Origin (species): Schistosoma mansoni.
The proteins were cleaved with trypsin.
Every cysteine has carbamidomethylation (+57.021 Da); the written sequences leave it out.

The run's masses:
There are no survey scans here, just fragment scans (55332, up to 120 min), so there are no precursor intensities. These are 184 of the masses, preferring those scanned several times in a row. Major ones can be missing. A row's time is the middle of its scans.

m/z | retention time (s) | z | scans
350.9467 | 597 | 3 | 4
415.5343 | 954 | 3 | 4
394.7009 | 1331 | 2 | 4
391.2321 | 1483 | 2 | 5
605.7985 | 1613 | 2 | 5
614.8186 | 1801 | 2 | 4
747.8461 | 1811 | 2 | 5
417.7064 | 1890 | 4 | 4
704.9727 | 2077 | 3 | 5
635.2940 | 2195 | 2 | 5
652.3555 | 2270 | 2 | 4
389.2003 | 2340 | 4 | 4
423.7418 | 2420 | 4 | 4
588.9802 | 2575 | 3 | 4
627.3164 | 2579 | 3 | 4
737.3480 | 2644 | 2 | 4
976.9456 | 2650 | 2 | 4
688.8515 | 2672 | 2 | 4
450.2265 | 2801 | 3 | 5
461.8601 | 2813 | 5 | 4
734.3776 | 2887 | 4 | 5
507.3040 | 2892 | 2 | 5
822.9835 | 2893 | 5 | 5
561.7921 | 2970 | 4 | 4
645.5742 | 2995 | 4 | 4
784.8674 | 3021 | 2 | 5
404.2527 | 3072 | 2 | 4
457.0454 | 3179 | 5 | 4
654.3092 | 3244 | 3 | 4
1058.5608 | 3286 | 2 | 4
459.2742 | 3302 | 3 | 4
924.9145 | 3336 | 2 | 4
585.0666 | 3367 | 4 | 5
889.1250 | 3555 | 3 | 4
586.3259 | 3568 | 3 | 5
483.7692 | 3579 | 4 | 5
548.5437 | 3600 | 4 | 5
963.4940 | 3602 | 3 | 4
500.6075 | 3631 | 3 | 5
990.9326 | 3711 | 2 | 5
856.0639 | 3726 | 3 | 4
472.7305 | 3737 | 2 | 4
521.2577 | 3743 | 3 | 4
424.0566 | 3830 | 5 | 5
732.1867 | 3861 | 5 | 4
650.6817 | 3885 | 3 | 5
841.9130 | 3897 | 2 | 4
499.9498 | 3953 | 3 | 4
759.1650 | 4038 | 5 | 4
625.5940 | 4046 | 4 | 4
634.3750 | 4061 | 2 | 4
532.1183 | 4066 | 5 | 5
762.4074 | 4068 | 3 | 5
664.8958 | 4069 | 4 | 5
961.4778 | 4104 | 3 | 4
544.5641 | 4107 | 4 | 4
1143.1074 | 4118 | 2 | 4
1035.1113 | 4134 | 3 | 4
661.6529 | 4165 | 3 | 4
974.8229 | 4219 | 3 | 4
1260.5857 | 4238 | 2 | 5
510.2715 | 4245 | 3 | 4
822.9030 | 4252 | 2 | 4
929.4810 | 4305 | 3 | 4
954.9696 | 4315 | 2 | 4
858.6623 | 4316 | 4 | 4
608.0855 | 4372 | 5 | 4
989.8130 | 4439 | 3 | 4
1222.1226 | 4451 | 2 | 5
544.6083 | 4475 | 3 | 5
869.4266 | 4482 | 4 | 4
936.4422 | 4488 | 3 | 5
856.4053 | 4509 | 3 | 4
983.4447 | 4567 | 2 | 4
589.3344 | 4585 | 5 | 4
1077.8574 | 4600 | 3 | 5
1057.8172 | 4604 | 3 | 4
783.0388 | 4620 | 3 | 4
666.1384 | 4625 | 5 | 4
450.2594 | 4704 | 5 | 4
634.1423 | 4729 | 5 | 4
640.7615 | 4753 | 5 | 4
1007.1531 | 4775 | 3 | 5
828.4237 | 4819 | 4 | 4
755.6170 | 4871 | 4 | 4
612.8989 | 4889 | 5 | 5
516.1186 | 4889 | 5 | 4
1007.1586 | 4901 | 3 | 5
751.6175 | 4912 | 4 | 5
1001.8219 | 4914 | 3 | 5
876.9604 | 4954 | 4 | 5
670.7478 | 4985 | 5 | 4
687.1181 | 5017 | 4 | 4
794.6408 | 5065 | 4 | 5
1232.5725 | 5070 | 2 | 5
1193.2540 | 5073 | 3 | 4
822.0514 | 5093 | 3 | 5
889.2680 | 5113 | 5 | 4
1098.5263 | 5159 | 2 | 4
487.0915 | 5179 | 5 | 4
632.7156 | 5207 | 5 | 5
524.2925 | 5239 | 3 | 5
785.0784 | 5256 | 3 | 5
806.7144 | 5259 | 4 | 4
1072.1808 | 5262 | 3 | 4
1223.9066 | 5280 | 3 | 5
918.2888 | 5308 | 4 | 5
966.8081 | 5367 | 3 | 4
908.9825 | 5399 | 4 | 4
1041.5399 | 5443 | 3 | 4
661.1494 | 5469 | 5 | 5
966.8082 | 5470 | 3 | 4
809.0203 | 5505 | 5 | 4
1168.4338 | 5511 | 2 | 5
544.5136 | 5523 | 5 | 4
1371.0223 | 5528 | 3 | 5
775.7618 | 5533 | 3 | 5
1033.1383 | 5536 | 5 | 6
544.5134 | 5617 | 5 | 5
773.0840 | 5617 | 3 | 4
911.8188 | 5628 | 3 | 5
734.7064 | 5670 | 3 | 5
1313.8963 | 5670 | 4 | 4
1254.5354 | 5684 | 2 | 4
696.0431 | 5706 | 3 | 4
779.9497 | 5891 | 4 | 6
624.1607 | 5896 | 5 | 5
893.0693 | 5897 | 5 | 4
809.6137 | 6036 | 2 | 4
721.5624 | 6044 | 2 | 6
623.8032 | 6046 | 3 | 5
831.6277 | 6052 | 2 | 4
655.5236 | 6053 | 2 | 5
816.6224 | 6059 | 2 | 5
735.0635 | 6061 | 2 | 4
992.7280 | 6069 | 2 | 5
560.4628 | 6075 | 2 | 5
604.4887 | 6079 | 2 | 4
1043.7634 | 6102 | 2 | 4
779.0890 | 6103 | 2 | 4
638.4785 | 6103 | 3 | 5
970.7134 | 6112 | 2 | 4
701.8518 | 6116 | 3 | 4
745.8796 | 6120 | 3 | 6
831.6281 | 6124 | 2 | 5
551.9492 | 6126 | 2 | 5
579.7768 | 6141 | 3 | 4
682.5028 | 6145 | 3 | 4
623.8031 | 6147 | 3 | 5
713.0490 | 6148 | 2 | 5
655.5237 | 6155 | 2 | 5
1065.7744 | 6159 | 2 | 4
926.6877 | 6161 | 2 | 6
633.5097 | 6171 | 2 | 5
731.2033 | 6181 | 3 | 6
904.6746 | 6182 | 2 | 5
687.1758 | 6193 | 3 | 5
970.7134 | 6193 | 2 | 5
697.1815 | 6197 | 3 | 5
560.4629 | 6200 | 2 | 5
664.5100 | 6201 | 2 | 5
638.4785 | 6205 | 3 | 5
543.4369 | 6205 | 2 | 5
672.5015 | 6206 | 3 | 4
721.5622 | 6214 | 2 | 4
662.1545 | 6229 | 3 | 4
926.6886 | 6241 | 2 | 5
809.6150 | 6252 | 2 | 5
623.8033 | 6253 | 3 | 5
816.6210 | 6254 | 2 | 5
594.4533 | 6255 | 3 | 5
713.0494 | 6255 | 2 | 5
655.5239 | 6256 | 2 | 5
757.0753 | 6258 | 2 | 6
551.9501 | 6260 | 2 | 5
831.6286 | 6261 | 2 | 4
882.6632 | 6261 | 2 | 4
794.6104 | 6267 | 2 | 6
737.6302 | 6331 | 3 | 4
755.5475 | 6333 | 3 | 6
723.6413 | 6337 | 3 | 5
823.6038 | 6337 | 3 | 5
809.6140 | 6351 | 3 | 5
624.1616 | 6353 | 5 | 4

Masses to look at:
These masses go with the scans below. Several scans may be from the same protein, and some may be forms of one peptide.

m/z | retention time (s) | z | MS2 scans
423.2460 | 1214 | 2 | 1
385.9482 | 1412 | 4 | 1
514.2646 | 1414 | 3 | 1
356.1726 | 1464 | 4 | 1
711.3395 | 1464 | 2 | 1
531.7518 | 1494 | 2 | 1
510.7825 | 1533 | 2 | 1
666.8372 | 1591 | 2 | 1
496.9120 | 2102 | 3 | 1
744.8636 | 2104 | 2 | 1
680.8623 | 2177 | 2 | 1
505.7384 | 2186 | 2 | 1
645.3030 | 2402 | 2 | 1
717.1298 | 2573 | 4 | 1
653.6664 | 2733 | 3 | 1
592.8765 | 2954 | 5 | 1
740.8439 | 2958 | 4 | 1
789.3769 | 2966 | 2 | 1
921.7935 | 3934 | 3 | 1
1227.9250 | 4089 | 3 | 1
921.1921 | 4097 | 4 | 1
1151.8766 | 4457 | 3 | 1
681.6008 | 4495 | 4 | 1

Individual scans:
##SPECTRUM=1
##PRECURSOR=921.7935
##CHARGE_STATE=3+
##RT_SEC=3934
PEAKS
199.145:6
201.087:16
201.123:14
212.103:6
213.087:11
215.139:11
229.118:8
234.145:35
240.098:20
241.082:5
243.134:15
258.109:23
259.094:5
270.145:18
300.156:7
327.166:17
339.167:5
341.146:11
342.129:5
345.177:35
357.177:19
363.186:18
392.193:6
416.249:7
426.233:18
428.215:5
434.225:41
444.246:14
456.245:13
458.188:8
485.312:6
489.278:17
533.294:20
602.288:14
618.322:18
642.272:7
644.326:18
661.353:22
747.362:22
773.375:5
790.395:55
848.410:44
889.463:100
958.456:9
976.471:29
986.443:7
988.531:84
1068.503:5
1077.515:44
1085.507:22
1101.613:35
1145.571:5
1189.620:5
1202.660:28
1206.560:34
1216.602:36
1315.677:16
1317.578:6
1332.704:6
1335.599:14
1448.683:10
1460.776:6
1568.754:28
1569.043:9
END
Peak identities:
1077.52 y9
848.41 y7
1216.60 b11
1206.56 y10
976.47 y8
747.36 y6
618.32 y5
489.28 y4
1315.68 b12
1335.60 y11
201.12 b2
1448.68 y12
958.46 y8-H2O
300.16 int. EAV
1317.58 y11-H2O
1145.57 b10
Best match: SLESQKTELEAVLEETQTEESNLR
Confidence: 0.98
Further peaks fit a co-eluting peptide: STVGVAEESGSVAEQETLVVEQVAESK (3+, m/z 921.46): y2 234.15, b4 345.18, y3 363.19, y4 434.23, b5 444.25, y5 533.29, b7 644.33, y6 661.35, y7 790.40, y8 889.46, y9 988.53, y10 1101.61, y11 1202.66

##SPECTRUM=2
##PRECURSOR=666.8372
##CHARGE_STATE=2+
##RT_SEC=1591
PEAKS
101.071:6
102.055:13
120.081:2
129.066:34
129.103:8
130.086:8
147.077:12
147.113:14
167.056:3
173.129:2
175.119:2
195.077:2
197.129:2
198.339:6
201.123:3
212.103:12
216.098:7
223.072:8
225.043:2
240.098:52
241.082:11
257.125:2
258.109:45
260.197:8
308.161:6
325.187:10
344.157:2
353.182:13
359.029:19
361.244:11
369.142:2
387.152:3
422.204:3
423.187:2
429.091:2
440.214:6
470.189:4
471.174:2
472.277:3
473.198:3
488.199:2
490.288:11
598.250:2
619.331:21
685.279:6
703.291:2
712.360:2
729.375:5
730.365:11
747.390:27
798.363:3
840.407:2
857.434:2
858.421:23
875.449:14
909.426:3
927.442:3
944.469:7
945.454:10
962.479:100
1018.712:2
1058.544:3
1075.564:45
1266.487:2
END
Peak identities:
962.48 y8
240.10 b2-H2O
258.11 b2
1075.56 y9
747.39 y6
858.42 y7-NH3
619.33 y5
147.11 y1
875.45 y7
102.06 a1
353.18 b3-H2O
490.29 y4
730.37 y6-NH3
361.24 y3
241.08 b2-NH3
945.45 y8-NH3
260.20 y2
130.09 y1-NH3
129.10 y1-H2O
216.10 int. SQ
944.47 y8-H2O
440.21 b4-H2O
101.07 Q immonium
729.38 y6-H2O
473.20 int. SQQE
387.15 int. QEE
472.28 y4-H2O
201.12 int. IS
1058.54 y9-NH3
857.43 y7-H2O
344.16 int. SQQ
488.20 int. QEET
257.13 int. QQ
369.14 int. QEE-H2O
173.13 int. IS-CO
Best match: EQISQQEETIK
Confidence: 0.99

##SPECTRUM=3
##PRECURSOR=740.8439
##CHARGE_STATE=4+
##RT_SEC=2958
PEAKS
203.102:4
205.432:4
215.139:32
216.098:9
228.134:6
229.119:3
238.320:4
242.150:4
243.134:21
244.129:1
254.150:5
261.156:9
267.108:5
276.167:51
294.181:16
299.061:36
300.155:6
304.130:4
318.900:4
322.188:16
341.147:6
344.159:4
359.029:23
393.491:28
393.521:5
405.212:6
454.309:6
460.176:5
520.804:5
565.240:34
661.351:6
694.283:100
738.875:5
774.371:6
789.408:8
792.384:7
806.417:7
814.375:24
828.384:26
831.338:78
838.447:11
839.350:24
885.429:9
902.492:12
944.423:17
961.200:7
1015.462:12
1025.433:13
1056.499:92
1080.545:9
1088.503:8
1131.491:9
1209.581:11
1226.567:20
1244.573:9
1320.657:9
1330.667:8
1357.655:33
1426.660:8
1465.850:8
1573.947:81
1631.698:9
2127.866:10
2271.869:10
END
Peak identities:
694.28 y5
1056.50 b9
831.34 y6
276.17 y2
565.24 y4
1357.66 b12
215.14 a2
828.38 b7
243.13 b2
1226.57 b11-H2O
944.42 y7
322.19 int. ALH
1015.46 y8
1244.57 b11
792.38 b14-NH3 2+
228.13 int. NL
300.16 int. DAL
405.21 y3
267.11 int. HE
229.12 int. LD
244.13 int. KD
Best match: LEAERDNLDSTLKDTEDALHECETR
Confidence: 0.99

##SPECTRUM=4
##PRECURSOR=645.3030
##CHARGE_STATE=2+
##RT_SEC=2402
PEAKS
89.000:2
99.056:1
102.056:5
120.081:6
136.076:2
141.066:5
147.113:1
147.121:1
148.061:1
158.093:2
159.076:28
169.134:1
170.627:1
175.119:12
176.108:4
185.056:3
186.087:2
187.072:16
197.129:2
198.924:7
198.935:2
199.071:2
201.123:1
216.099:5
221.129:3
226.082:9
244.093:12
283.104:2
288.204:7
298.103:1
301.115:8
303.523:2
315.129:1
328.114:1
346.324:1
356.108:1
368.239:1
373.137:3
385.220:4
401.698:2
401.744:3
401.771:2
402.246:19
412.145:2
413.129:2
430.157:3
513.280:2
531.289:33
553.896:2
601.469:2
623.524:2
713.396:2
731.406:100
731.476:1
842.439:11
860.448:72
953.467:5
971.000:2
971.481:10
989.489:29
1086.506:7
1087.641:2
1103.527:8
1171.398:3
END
Peak identities:
731.41 y6
860.45 y7
531.29 y4
989.49 y8
159.08 a2
402.25 y3
187.07 b2
175.12 y1
244.09 int. NE
842.44 y7-H2O
971.48 y8-H2O
226.08 int. NE-H2O
1103.53 y9
301.12 b3
1086.51 y9-NH3
288.20 y2
102.06 E immonium
216.10 int. NE-CO
385.22 y3-NH3
373.14 int. NEE
430.16 b4
412.15 b4-H2O
283.10 b3-H2O
513.28 y4-H2O
713.40 y6-H2O
158.09 y1-NH3
413.13 b4-NH3
186.09 int. AN
315.13 int. ANE
201.12 int. SL
Best match: DANEESLENLR
Confidence: 0.99

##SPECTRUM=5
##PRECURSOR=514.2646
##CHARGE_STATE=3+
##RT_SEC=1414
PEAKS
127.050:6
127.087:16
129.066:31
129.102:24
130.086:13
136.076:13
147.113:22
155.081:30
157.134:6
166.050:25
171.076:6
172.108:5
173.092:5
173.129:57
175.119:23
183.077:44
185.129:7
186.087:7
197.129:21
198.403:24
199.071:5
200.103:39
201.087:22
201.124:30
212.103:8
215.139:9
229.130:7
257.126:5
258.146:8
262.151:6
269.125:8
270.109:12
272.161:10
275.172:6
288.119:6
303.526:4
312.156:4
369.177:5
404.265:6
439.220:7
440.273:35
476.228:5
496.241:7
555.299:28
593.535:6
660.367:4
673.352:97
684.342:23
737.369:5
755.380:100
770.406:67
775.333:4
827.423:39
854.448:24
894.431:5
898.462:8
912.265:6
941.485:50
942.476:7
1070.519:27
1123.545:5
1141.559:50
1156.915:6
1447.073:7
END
Peak identities:
755.38 y6
1141.56 y10
941.49 y8
183.08 b2-NH3
200.10 b2
440.27 y3
555.30 y4
1070.52 y9
854.45 y7
684.34 y5
175.12 y1
270.11 b3-NH3
272.16 int. SIA
269.13 b3-H2O
258.15 int. SVA
288.12 int. AES
737.37 y6-H2O
172.11 a2
1123.55 y10-H2O
Best match: AQSIAESVAEDHKR
Confidence: 0.99

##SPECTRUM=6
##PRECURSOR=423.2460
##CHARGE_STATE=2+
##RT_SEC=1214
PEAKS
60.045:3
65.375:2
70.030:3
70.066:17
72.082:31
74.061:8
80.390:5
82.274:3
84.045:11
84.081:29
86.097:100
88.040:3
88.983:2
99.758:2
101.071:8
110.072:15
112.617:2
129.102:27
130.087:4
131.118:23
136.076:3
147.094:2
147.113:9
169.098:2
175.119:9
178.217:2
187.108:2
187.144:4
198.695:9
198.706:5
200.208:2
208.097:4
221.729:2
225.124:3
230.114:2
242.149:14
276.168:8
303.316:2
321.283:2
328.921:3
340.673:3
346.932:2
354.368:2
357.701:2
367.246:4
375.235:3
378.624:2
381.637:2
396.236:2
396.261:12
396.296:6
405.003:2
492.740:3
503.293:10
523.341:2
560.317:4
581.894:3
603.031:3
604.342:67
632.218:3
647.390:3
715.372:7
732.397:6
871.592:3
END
Peak identities:
86.10 L/I immonium
604.34 y5
72.08 V immonium
242.15 b2
84.05 Q-NH3 immonium
503.29 y4
175.12 y1
74.06 T immonium
276.17 y2
101.07 Q immonium
715.37 y6-NH3
732.40 y6
375.24 y3
225.12 b2-NH3
357.70 y6-H2O 2+
230.11 int. QT
Best match: LQTQVTR
Confidence: 0.99

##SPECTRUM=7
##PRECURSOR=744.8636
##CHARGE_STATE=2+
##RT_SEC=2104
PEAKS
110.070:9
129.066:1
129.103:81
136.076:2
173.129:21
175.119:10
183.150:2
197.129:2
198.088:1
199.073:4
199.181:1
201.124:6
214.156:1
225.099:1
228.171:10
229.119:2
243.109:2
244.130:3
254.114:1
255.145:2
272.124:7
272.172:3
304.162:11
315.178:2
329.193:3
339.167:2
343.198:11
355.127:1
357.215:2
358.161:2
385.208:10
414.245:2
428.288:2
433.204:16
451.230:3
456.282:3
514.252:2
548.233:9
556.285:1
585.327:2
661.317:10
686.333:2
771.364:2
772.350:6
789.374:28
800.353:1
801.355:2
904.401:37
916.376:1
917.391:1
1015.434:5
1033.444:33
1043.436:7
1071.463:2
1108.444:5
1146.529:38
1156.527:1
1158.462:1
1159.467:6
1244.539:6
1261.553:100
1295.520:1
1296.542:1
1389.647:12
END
Peak identities:
1261.55 y10
1146.53 y9
904.40 y7
1033.44 y8
789.37 y6
433.20 y3
1389.65 y11
343.20 b3
304.16 y2
175.12 y1
661.32 y5
228.17 b2
548.23 y4
772.35 y6-NH3
1244.54 y10-NH3
201.12 int. DL-CO
1015.43 y8-H2O
456.28 b4
244.13 int. KD
771.36 y6-H2O
229.12 int. DL
357.22 int. KDL
428.29 a4
358.16 int. DLE
585.33 b5
Best match: VKDLEDQLDEER
Confidence: 0.99

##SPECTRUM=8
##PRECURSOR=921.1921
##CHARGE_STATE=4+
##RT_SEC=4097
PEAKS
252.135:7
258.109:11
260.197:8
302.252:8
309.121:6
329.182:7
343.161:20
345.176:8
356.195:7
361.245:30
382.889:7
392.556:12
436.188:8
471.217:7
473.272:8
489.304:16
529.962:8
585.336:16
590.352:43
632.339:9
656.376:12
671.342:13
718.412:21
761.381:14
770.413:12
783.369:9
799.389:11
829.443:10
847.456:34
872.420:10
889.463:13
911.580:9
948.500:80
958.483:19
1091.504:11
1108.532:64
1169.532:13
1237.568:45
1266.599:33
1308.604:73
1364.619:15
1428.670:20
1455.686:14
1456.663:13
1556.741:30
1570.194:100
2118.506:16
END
Peak identities:
948.50 y8
1308.60 y11
1108.53 y9
1237.57 y10
590.35 y5
847.46 y7
361.25 y3
1556.74 b13
718.41 y6
343.16 int. LDN
1428.67 b12
585.34 b5
489.30 y4
1455.69 y12
1456.66 y24 2+
1169.53 b10-NH3
770.41 b7
656.38 b6
258.11 int. QE
1091.50 y9-NH3
829.44 y7-H2O
260.20 y2
471.22 int. QLDN
356.20 int. NQL
329.18 int. IQS
Best match: TKNQLANQCQEIQSQLDNLFAECTEQTQTIK
Confidence: 0.98

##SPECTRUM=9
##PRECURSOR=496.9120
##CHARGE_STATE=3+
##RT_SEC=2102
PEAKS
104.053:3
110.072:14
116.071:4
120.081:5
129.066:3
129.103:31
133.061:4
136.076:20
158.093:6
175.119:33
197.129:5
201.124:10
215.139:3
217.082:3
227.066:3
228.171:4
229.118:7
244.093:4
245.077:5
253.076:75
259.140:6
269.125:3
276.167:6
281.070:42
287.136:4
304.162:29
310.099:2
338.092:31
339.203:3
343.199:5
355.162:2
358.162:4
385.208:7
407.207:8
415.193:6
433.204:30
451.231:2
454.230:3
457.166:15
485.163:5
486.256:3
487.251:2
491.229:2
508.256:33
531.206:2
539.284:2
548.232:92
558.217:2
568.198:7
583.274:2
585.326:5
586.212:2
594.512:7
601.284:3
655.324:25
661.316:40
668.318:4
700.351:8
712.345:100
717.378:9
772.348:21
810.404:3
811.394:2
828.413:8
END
The same neutral mass as scan 7, at another charge and at about the same time. Shared peaks include scan 7's b2, b3, b5, y1, y2, y3, y4 and y5.
Peak identities:
548.23 y4
661.32 y5
175.12 y1
433.20 y3
304.16 y2
772.35 y6-NH3
700.35 b6
828.41 b7
158.09 y1-NH3
415.19 y3-H2O
585.33 b5
343.20 b3
287.14 y2-NH3
358.16 int. DLE
228.17 b2
486.26 int. KDLE
810.40 b7-H2O
531.21 y4-NH3
Best match: VKDLEDQLDEER
Confidence: 0.98

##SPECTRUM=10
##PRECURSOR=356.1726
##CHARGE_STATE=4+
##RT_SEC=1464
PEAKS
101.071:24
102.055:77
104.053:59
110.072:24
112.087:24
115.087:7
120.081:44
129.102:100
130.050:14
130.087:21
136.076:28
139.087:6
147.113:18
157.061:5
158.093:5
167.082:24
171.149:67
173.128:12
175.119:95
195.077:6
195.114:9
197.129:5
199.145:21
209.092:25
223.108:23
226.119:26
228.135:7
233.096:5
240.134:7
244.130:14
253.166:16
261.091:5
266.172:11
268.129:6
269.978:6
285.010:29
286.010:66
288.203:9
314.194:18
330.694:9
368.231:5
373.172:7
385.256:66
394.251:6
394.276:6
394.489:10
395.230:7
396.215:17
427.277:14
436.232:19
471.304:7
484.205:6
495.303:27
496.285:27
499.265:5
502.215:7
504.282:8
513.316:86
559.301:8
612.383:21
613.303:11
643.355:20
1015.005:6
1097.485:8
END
Peak identities:
175.12 y1
102.06 E immonium
104.05 M immonium
226.12 b2-H2O
112.09 R-NH3 immonium
643.36 y5-NH3
314.19 y2-NH3
396.22 y6 2+
244.13 b2
427.28 y3-NH3
266.17 y4 2+
330.69 y5 2+
373.17 b3
502.22 b4
484.21 b4-H2O
158.09 y1-NH3
Best match: DKEEEMESLRR
Confidence: 0.98

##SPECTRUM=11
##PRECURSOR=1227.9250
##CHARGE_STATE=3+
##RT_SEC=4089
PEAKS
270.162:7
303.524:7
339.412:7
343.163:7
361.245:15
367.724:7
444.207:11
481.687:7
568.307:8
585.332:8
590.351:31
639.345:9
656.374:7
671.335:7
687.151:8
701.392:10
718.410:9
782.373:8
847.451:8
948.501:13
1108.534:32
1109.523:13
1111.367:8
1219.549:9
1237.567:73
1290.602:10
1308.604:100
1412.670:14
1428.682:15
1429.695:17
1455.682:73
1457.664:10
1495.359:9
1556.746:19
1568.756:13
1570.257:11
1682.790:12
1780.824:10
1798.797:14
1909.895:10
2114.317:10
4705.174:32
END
The same neutral mass as scan 8, at another charge and at about the same time. Recurring here: that scan's y5, y6, y7, y8, y9, y10, y11 and y12.
Peak identities:
1308.60 y11
1455.68 y12
1237.57 y10
1108.53 y9
590.35 y5
1556.75 b13
1429.70 b12 isotope
1428.68 b12
361.25 y3
948.50 y8
1568.76 y13
1682.79 y14
444.21 int. SQLD
1290.60 y11-H2O
701.39 y6-NH3
1780.82 y15-NH3
718.41 y6
1219.55 y10-H2O
639.35 b6-NH3
847.45 y7
568.31 b5-NH3
585.33 b5
656.37 b6
343.16 int. LDN
Best match: TKNQLANQCQEIQSQLDNLFAECTEQTQTIK
Confidence: 0.98

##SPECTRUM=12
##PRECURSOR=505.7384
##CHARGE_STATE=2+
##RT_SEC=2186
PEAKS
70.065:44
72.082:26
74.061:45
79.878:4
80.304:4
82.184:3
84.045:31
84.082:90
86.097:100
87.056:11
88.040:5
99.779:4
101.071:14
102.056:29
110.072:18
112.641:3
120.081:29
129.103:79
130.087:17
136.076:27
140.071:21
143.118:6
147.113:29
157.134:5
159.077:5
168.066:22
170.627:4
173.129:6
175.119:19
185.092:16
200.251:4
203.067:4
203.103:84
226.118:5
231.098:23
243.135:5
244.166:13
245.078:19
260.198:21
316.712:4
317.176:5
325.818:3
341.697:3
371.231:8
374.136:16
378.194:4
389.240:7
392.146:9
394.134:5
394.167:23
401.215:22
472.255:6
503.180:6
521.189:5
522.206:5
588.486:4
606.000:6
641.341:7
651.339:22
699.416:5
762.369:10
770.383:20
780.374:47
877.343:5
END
Peak identities:
86.10 L/I immonium
84.08 K-NH3 immonium
203.10 a2
129.10 y1-H2O
780.37 y6
74.06 a1
84.05 E-H2O immonium
102.06 E immonium
120.08 F immonium
147.11 y1
231.10 b2
651.34 y5
260.20 y2
130.09 y1-NH3
374.14 int. EFD-H2O
762.37 y6-H2O
392.15 int. EFD
371.23 y3-H2O
389.24 y3
88.04 D immonium
521.19 int. EEFD
Best match: TEEFDELK
Confidence: 0.99

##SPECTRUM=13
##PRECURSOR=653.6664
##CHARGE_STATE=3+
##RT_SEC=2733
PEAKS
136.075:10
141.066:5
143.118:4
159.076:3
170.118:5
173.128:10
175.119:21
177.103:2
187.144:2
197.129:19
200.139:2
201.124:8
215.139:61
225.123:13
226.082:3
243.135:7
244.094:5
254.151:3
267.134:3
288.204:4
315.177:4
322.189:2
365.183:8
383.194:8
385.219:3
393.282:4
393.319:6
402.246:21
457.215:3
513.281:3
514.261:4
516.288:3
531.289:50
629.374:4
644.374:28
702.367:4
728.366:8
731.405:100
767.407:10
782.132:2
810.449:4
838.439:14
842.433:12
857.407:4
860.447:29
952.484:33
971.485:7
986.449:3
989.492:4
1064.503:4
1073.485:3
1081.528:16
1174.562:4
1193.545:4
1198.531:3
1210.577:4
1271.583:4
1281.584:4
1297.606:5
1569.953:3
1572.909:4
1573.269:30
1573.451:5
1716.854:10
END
Against scan 4, this peptide measures about 669.39 Da heavier. Shared peaks include that scan's y1, y2, y3, y4, y6, y7 and y8.
Peak identities:
731.41 y6
215.14 a2
531.29 y4
952.48 b9-H2O
860.45 y7
644.37 y5
175.12 y1
402.25 y3
1081.53 b10-H2O
838.44 b8-H2O
225.12 b2-H2O
842.43 y7-H2O
1716.85 y15
767.41 b7-H2O
173.13 int. SL-CO
201.12 int. SL
383.19 b4-H2O
971.49 y8-H2O
243.14 b2
141.07 int. GT-H2O
244.09 int. NE
1297.61 b12-H2O
1210.58 b11-H2O
288.20 y2
514.26 y4-NH3
1271.58 y11-H2O
1174.56 y10
989.49 y8
457.22 int. RDAN
159.08 int. GT
226.08 int. NE-H2O
513.28 y4-H2O
385.22 y3-NH3
Best match: ELGTIRDANEESLENLR
Confidence: 0.99

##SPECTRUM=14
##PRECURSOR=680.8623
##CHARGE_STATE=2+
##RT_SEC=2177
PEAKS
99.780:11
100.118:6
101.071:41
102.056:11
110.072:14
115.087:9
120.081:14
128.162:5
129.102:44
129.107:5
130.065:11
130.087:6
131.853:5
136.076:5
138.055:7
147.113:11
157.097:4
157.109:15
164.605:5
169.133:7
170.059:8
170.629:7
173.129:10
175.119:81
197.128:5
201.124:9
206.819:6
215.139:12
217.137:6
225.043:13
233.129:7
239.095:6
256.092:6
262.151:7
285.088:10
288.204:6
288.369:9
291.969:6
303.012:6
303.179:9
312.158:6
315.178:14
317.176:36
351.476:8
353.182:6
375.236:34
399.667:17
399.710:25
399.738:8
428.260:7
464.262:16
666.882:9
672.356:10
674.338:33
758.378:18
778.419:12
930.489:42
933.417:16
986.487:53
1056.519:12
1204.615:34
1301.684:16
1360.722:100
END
Peak identities:
1360.72 precursor
175.12 y1
986.49 b9
1204.62 y11
375.24 y3
758.38 b7
157.11 y1-H2O
315.18 b3
102.06 E immonium
672.36 precursor-NH3 2+
428.26 b4
288.20 y2
Best match: RSALSNEVESLR
Confidence: 0.99

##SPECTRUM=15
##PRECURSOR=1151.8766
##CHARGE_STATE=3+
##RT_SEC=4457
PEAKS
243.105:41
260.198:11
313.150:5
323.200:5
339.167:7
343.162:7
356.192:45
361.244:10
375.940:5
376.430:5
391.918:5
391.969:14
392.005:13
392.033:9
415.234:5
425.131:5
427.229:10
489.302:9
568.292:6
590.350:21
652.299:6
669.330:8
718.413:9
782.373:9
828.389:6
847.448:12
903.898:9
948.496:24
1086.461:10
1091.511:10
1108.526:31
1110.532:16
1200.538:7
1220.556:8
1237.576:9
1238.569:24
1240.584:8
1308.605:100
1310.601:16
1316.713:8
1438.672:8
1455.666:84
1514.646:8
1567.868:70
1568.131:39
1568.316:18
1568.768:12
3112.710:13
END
Peak identities:
1308.61 y11
1455.67 y12
356.19 b3
243.11 b2
1108.53 y9
948.50 y8
590.35 y5
1568.77 y13
847.45 y7
260.20 y2
361.24 y3
1086.46 b9
1091.51 y9-NH3
427.23 b4
489.30 y4
718.41 y6
1237.58 y10
669.33 b6
1220.56 y10-NH3
343.16 int. LDN
339.17 b3-NH3
652.30 b6-NH3
Best match: NQLANQCQEIQSQLDNLFAECTEQTQTIK with an M+1 precursor
Confidence: 0.98

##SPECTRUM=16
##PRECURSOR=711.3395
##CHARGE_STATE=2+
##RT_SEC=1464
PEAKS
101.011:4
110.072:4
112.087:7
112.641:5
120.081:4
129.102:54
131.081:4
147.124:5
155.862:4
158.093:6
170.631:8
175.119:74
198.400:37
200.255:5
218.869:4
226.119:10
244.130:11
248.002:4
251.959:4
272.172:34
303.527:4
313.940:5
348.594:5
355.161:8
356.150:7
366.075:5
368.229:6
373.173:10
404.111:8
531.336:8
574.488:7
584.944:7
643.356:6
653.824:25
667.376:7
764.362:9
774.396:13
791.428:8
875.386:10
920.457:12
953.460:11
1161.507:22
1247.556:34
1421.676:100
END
Same neutral mass as scan 10, in a different charge state and at about the same time. The peaks in common include scan 10's b2, b3 and y1.
Peak identities:
1421.68 precursor
175.12 y1
1247.56 b10
653.82 y10 2+
774.40 y6-NH3
920.46 y7
244.13 b2
226.12 b2-H2O
373.17 b3
531.34 y4
791.43 y6
355.16 b3-H2O
112.09 R-NH3 immonium
356.15 b3-NH3
643.36 y5-NH3
158.09 y1-NH3
Best match: DKEEEMESLRR
Confidence: 0.99

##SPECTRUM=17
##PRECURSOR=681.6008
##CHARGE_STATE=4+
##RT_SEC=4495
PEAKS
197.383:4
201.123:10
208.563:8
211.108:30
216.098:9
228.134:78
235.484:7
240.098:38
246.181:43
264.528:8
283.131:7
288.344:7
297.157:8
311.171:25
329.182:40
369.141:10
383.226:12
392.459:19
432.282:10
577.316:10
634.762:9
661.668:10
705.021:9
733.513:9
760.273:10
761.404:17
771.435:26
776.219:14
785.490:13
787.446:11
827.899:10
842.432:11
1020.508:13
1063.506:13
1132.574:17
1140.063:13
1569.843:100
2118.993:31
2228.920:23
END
Peak identities:
228.13 b2
246.18 y2
329.18 b3
211.11 b2-NH3
311.17 b3-H2O
761.40 y7
1020.51 y18 2+
1140.06 y20-NH3 2+
432.28 y4
Best match: LNTVQQELDTLIHRADDEAESVVK
Confidence: 0.90

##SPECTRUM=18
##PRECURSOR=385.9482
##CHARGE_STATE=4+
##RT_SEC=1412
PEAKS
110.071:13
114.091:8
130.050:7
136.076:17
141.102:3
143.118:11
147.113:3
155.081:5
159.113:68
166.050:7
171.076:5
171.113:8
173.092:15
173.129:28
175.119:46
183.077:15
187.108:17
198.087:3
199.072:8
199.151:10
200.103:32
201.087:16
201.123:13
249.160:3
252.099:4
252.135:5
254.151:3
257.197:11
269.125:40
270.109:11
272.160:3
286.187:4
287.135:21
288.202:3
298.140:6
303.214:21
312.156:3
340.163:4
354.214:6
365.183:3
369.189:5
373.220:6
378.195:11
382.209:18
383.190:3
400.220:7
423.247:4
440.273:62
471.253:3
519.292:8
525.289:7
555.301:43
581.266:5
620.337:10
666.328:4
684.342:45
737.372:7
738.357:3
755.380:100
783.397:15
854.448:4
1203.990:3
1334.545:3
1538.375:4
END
Same neutral mass as scan 5, in a different charge state and at about the same time. The peaks in common include that scan's b2, y1, y3, y4, y5, y6 and y7.
Peak identities:
755.38 y6
159.11 int. SV-CO
440.27 y3
175.12 y1
684.34 y5
555.30 y4
269.13 b3-H2O
200.10 b2
173.13 int. SI-CO
303.21 y2
287.14 b3
382.21 b4-H2O
187.11 int. SV
201.09 int. AE
173.09 int. AE-CO
183.08 b2-NH3
110.07 H immonium
201.12 int. SI
143.12 int. VA-CO
378.20 y6 2+
270.11 b3-NH3
171.11 int. VA
737.37 y6-H2O
400.22 b4
369.19 y6-H2O 2+
854.45 y7
666.33 y5-H2O
286.19 y2-NH3
423.25 y3-NH3
738.36 y6-NH3
383.19 b4-NH3
272.16 int. SIA
254.15 int. SIA-H2O
471.25 b5
Best match: AQSIAESVAEDHKR
Confidence: 0.99

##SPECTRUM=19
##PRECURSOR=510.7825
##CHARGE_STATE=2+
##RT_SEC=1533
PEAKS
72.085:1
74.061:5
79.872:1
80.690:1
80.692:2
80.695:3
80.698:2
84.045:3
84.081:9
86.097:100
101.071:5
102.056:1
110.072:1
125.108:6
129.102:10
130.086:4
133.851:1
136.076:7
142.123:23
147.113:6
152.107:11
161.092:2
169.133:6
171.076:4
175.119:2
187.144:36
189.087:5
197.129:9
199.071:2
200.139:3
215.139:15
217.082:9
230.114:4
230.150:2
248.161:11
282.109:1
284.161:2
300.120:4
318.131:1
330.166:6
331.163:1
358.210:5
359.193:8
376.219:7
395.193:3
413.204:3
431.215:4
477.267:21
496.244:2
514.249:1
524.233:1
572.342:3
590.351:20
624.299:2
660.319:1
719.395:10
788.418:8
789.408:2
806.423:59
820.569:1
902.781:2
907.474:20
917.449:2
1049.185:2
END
Peak identities:
86.10 L/I immonium
806.42 y7
187.14 a2
477.27 y4
907.47 y8
590.35 y5
215.14 b2
248.16 y2
129.10 y1-H2O
719.40 y6
84.08 K-NH3 immonium
197.13 b2-H2O
217.08 int. SE
359.19 y3-NH3
788.42 y7-H2O
376.22 y3
147.11 y1
330.17 int. SEL
189.09 int. TS
74.06 T immonium
358.21 y3-H2O
101.07 Q immonium
130.09 y1-NH3
300.12 int. TSE-H2O
431.22 b4
171.08 int. TS-H2O
230.11 int. TQ
84.05 E-H2O immonium
413.20 b4-H2O
572.34 y5-H2O
161.09 int. TS-CO
284.16 b3-H2O
230.15 y2-H2O
199.07 int. SE-H2O
102.06 E immonium
318.13 int. TSE
331.16 int. TQT
Best match: LTSELTQTK
Confidence: 0.99

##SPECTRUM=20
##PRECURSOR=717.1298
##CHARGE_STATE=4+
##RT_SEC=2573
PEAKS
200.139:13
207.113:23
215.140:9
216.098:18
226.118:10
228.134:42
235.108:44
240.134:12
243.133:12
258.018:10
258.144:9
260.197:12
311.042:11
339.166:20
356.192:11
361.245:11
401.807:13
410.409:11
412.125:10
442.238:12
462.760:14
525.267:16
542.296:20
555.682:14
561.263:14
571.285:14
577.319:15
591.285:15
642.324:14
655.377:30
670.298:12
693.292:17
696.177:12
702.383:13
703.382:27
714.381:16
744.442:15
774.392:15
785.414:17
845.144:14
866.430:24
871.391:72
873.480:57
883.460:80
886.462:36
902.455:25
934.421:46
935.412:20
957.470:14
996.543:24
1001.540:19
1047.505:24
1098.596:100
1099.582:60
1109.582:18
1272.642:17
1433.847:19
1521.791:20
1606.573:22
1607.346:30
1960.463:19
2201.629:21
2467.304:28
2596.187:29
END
Peak identities:
883.46 b8
886.46 y8
655.38 b6
996.54 b9
866.43 b8-NH3
542.30 b5
1272.64 y11
785.41 y7
714.38 y6
525.27 b5-NH3
577.32 y5
260.20 y2
442.24 b8 2+
361.25 y3
356.19 int. NLQ
Best match: KLEGNINNLQVQLEEEKTAHSETIK
Confidence: 0.85

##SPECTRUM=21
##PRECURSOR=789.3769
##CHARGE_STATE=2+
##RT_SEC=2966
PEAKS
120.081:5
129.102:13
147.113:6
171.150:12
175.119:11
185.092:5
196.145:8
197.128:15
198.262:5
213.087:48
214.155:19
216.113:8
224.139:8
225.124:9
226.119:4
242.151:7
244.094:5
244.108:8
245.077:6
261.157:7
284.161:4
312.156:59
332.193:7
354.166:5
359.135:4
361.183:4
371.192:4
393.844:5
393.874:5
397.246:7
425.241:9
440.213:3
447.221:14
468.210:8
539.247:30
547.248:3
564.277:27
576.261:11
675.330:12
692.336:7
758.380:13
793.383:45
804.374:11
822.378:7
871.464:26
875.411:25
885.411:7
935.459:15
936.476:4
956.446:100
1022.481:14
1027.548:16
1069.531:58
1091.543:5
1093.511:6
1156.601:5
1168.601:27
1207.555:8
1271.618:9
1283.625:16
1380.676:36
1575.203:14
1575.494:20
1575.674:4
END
Peak identities:
539.25 b5-NH3
875.41 y8
214.16 a2
1022.48 y9
447.22 y4
129.10 y1-H2O
675.33 y6
576.26 y5
804.37 y7
225.12 b2-NH3
224.14 b2-H2O
1207.56 y11
468.21 b4-NH3
332.19 y3
261.16 y2
242.15 b2
885.41 b8-H2O
1093.51 y10
147.11 y1
354.17 b3-NH3
120.08 F immonium
371.19 b3
Best match: QLENAFAEVEDANK
Confidence: 0.99
Further peaks fit a co-eluting peptide: VVPDVIYTQPYER (2+, m/z 789.91): y1 175.12, y4 564.28, y5 692.34, y6 793.38, y7 956.45, y8 1069.53, y9 1168.60, y10 1283.63, y11 1380.68

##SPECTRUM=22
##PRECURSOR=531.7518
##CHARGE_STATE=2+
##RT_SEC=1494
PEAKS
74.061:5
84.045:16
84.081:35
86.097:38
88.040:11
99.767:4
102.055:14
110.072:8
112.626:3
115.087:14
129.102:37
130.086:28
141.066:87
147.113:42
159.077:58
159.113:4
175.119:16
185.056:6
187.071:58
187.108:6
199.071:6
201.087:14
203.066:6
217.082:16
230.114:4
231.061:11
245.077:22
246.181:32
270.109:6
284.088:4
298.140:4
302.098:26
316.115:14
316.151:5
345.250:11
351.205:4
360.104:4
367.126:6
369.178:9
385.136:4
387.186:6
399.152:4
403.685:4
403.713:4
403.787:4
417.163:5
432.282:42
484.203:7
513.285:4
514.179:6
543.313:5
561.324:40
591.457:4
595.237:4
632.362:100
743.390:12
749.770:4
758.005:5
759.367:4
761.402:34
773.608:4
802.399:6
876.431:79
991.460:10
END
Relative to scan 17, the neutral mass is about 1660.89 Da lighter. Recurring here: scan 17's y2, y4 and y7.
Peak identities:
632.36 y6
876.43 y8
159.08 a2
187.07 b2
147.11 y1
432.28 y4
561.32 y5
129.10 y1-H2O
84.08 K-NH3 immonium
761.40 y7
246.18 y2
130.09 y1-NH3
302.10 b3
245.08 int. DE
84.05 E-H2O immonium
217.08 int. ES
201.09 int. EA
316.12 int. DEA
102.06 E immonium
743.39 y7-H2O
88.04 D immonium
345.25 y3
231.06 int. DD
991.46 y9
187.11 int. SV
199.07 int. ES-H2O
203.07 int. DD-CO
387.19 int. AESV
543.31 y5-H2O
316.15 int. ESV
417.16 int. EAES
284.09 b3-H2O
159.11 int. SV-CO
298.14 int. ESV-H2O
360.10 int. DDE
Best match: ADDEAESVVK
Confidence: 0.99

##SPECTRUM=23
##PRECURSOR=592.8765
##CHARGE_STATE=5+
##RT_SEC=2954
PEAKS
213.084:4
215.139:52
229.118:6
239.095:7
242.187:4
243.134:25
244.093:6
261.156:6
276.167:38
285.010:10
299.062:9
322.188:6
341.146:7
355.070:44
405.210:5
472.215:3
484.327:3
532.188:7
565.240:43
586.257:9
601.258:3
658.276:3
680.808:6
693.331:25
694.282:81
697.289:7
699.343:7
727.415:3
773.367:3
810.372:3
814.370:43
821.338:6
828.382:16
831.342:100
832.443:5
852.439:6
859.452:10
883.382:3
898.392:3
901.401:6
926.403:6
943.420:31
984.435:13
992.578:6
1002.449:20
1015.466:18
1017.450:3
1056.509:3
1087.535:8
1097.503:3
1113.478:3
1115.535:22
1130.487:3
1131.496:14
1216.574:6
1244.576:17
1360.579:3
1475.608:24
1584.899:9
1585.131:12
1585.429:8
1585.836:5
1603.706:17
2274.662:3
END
Same neutral mass as scan 3, in a different charge state and at about the same time. Recurring here: that scan's b7, b11, y2, y3, y4, y5, y6 and y8.
Peak identities:
831.34 y6
694.28 y5
215.14 a2
565.24 y4
276.17 y2
243.13 b2
1475.61 y12
1015.47 y8
1603.71 y13
1244.58 b11
828.38 b7
322.19 int. ALH
1216.57 a11
229.12 int. LD
405.21 y3
242.19 int. LK
472.22 int. AERD
1360.58 y11
1130.49 y9
810.37 b7-H2O
Best match: LEAERDNLDSTLKDTEDALHECETR
Confidence: 0.98

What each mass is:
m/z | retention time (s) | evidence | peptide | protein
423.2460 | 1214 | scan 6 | LQTQVTR | Paramyosin (A0A3Q0KEE5)
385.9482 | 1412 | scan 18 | AQSIAESVAEDHKR | Paramyosin (A0A3Q0KEE5)
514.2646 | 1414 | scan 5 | AQSIAESVAEDHKR | Paramyosin (A0A3Q0KEE5)
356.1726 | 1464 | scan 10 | DKEEEMESLRR | Paramyosin (A0A3Q0KEE5)
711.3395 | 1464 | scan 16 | DKEEEMESLRR | Paramyosin (A0A3Q0KEE5)
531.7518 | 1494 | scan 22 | ADDEAESVVK | Paramyosin (A0A3Q0KEE5)
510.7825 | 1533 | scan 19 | LTSELTQTK | Paramyosin (A0A3Q0KEE5)
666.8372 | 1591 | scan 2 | EQISQQEETIK | Paramyosin (A0A3Q0KEE5)
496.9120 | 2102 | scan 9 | VKDLEDQLDEER | Paramyosin (A0A3Q0KEE5)
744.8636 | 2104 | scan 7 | VKDLEDQLDEER | Paramyosin (A0A3Q0KEE5)
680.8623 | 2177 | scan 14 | RSALSNEVESLR | Paramyosin (A0A3Q0KEE5)
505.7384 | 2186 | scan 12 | TEEFDELK | Paramyosin (A0A3Q0KEE5)
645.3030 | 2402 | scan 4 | DANEESLENLR | Paramyosin (A0A3Q0KEE5)
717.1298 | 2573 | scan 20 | KLEGNINNLQVQLEEEKTAHSETIK | Paramyosin (A0A3Q0KEE5)
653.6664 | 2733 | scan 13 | ELGTIRDANEESLENLR | Paramyosin (A0A3Q0KEE5)
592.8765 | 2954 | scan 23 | LEAERDNLDSTLKDTEDALHECETR | Paramyosin (A0A3Q0KEE5)
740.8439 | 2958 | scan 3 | LEAERDNLDSTLKDTEDALHECETR | Paramyosin (A0A3Q0KEE5)
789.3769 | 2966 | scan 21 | QLENAFAEVEDANK | Paramyosin (A0A3Q0KEE5)
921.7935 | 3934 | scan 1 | SLESQKTELEAVLEETQTEESNLR | Paramyosin (A0A3Q0KEE5)
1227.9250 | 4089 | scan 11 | TKNQLANQCQEIQSQLDNLFAECTEQTQTIK | Paramyosin (A0A3Q0KEE5)
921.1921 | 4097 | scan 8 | TKNQLANQCQEIQSQLDNLFAECTEQTQTIK | Paramyosin (A0A3Q0KEE5)
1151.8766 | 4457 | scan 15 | NQLANQCQEIQSQLDNLFAECTEQTQTIK with an M+1 precursor | Paramyosin (A0A3Q0KEE5)
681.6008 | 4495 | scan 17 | LNTVQQELDTLIHRADDEAESVVK | Paramyosin (A0A3Q0KEE5)

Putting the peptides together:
- Scans 1, 2, 3, 4, 5, 6, 7, 8, 9, 10, 11, 12, 13, 14, 15, 16, 17, 18, 19, 20, 21, 22 and 23: 18 peptides of Paramyosin (A0A3Q0KEE5). These scans cover residues 34-45, 74-84, 96-112, 146-159, 223-236, 252-291, 302-309, 336-390, 452-476, 497-507, 537-561 and 598-609 of its 932 residues.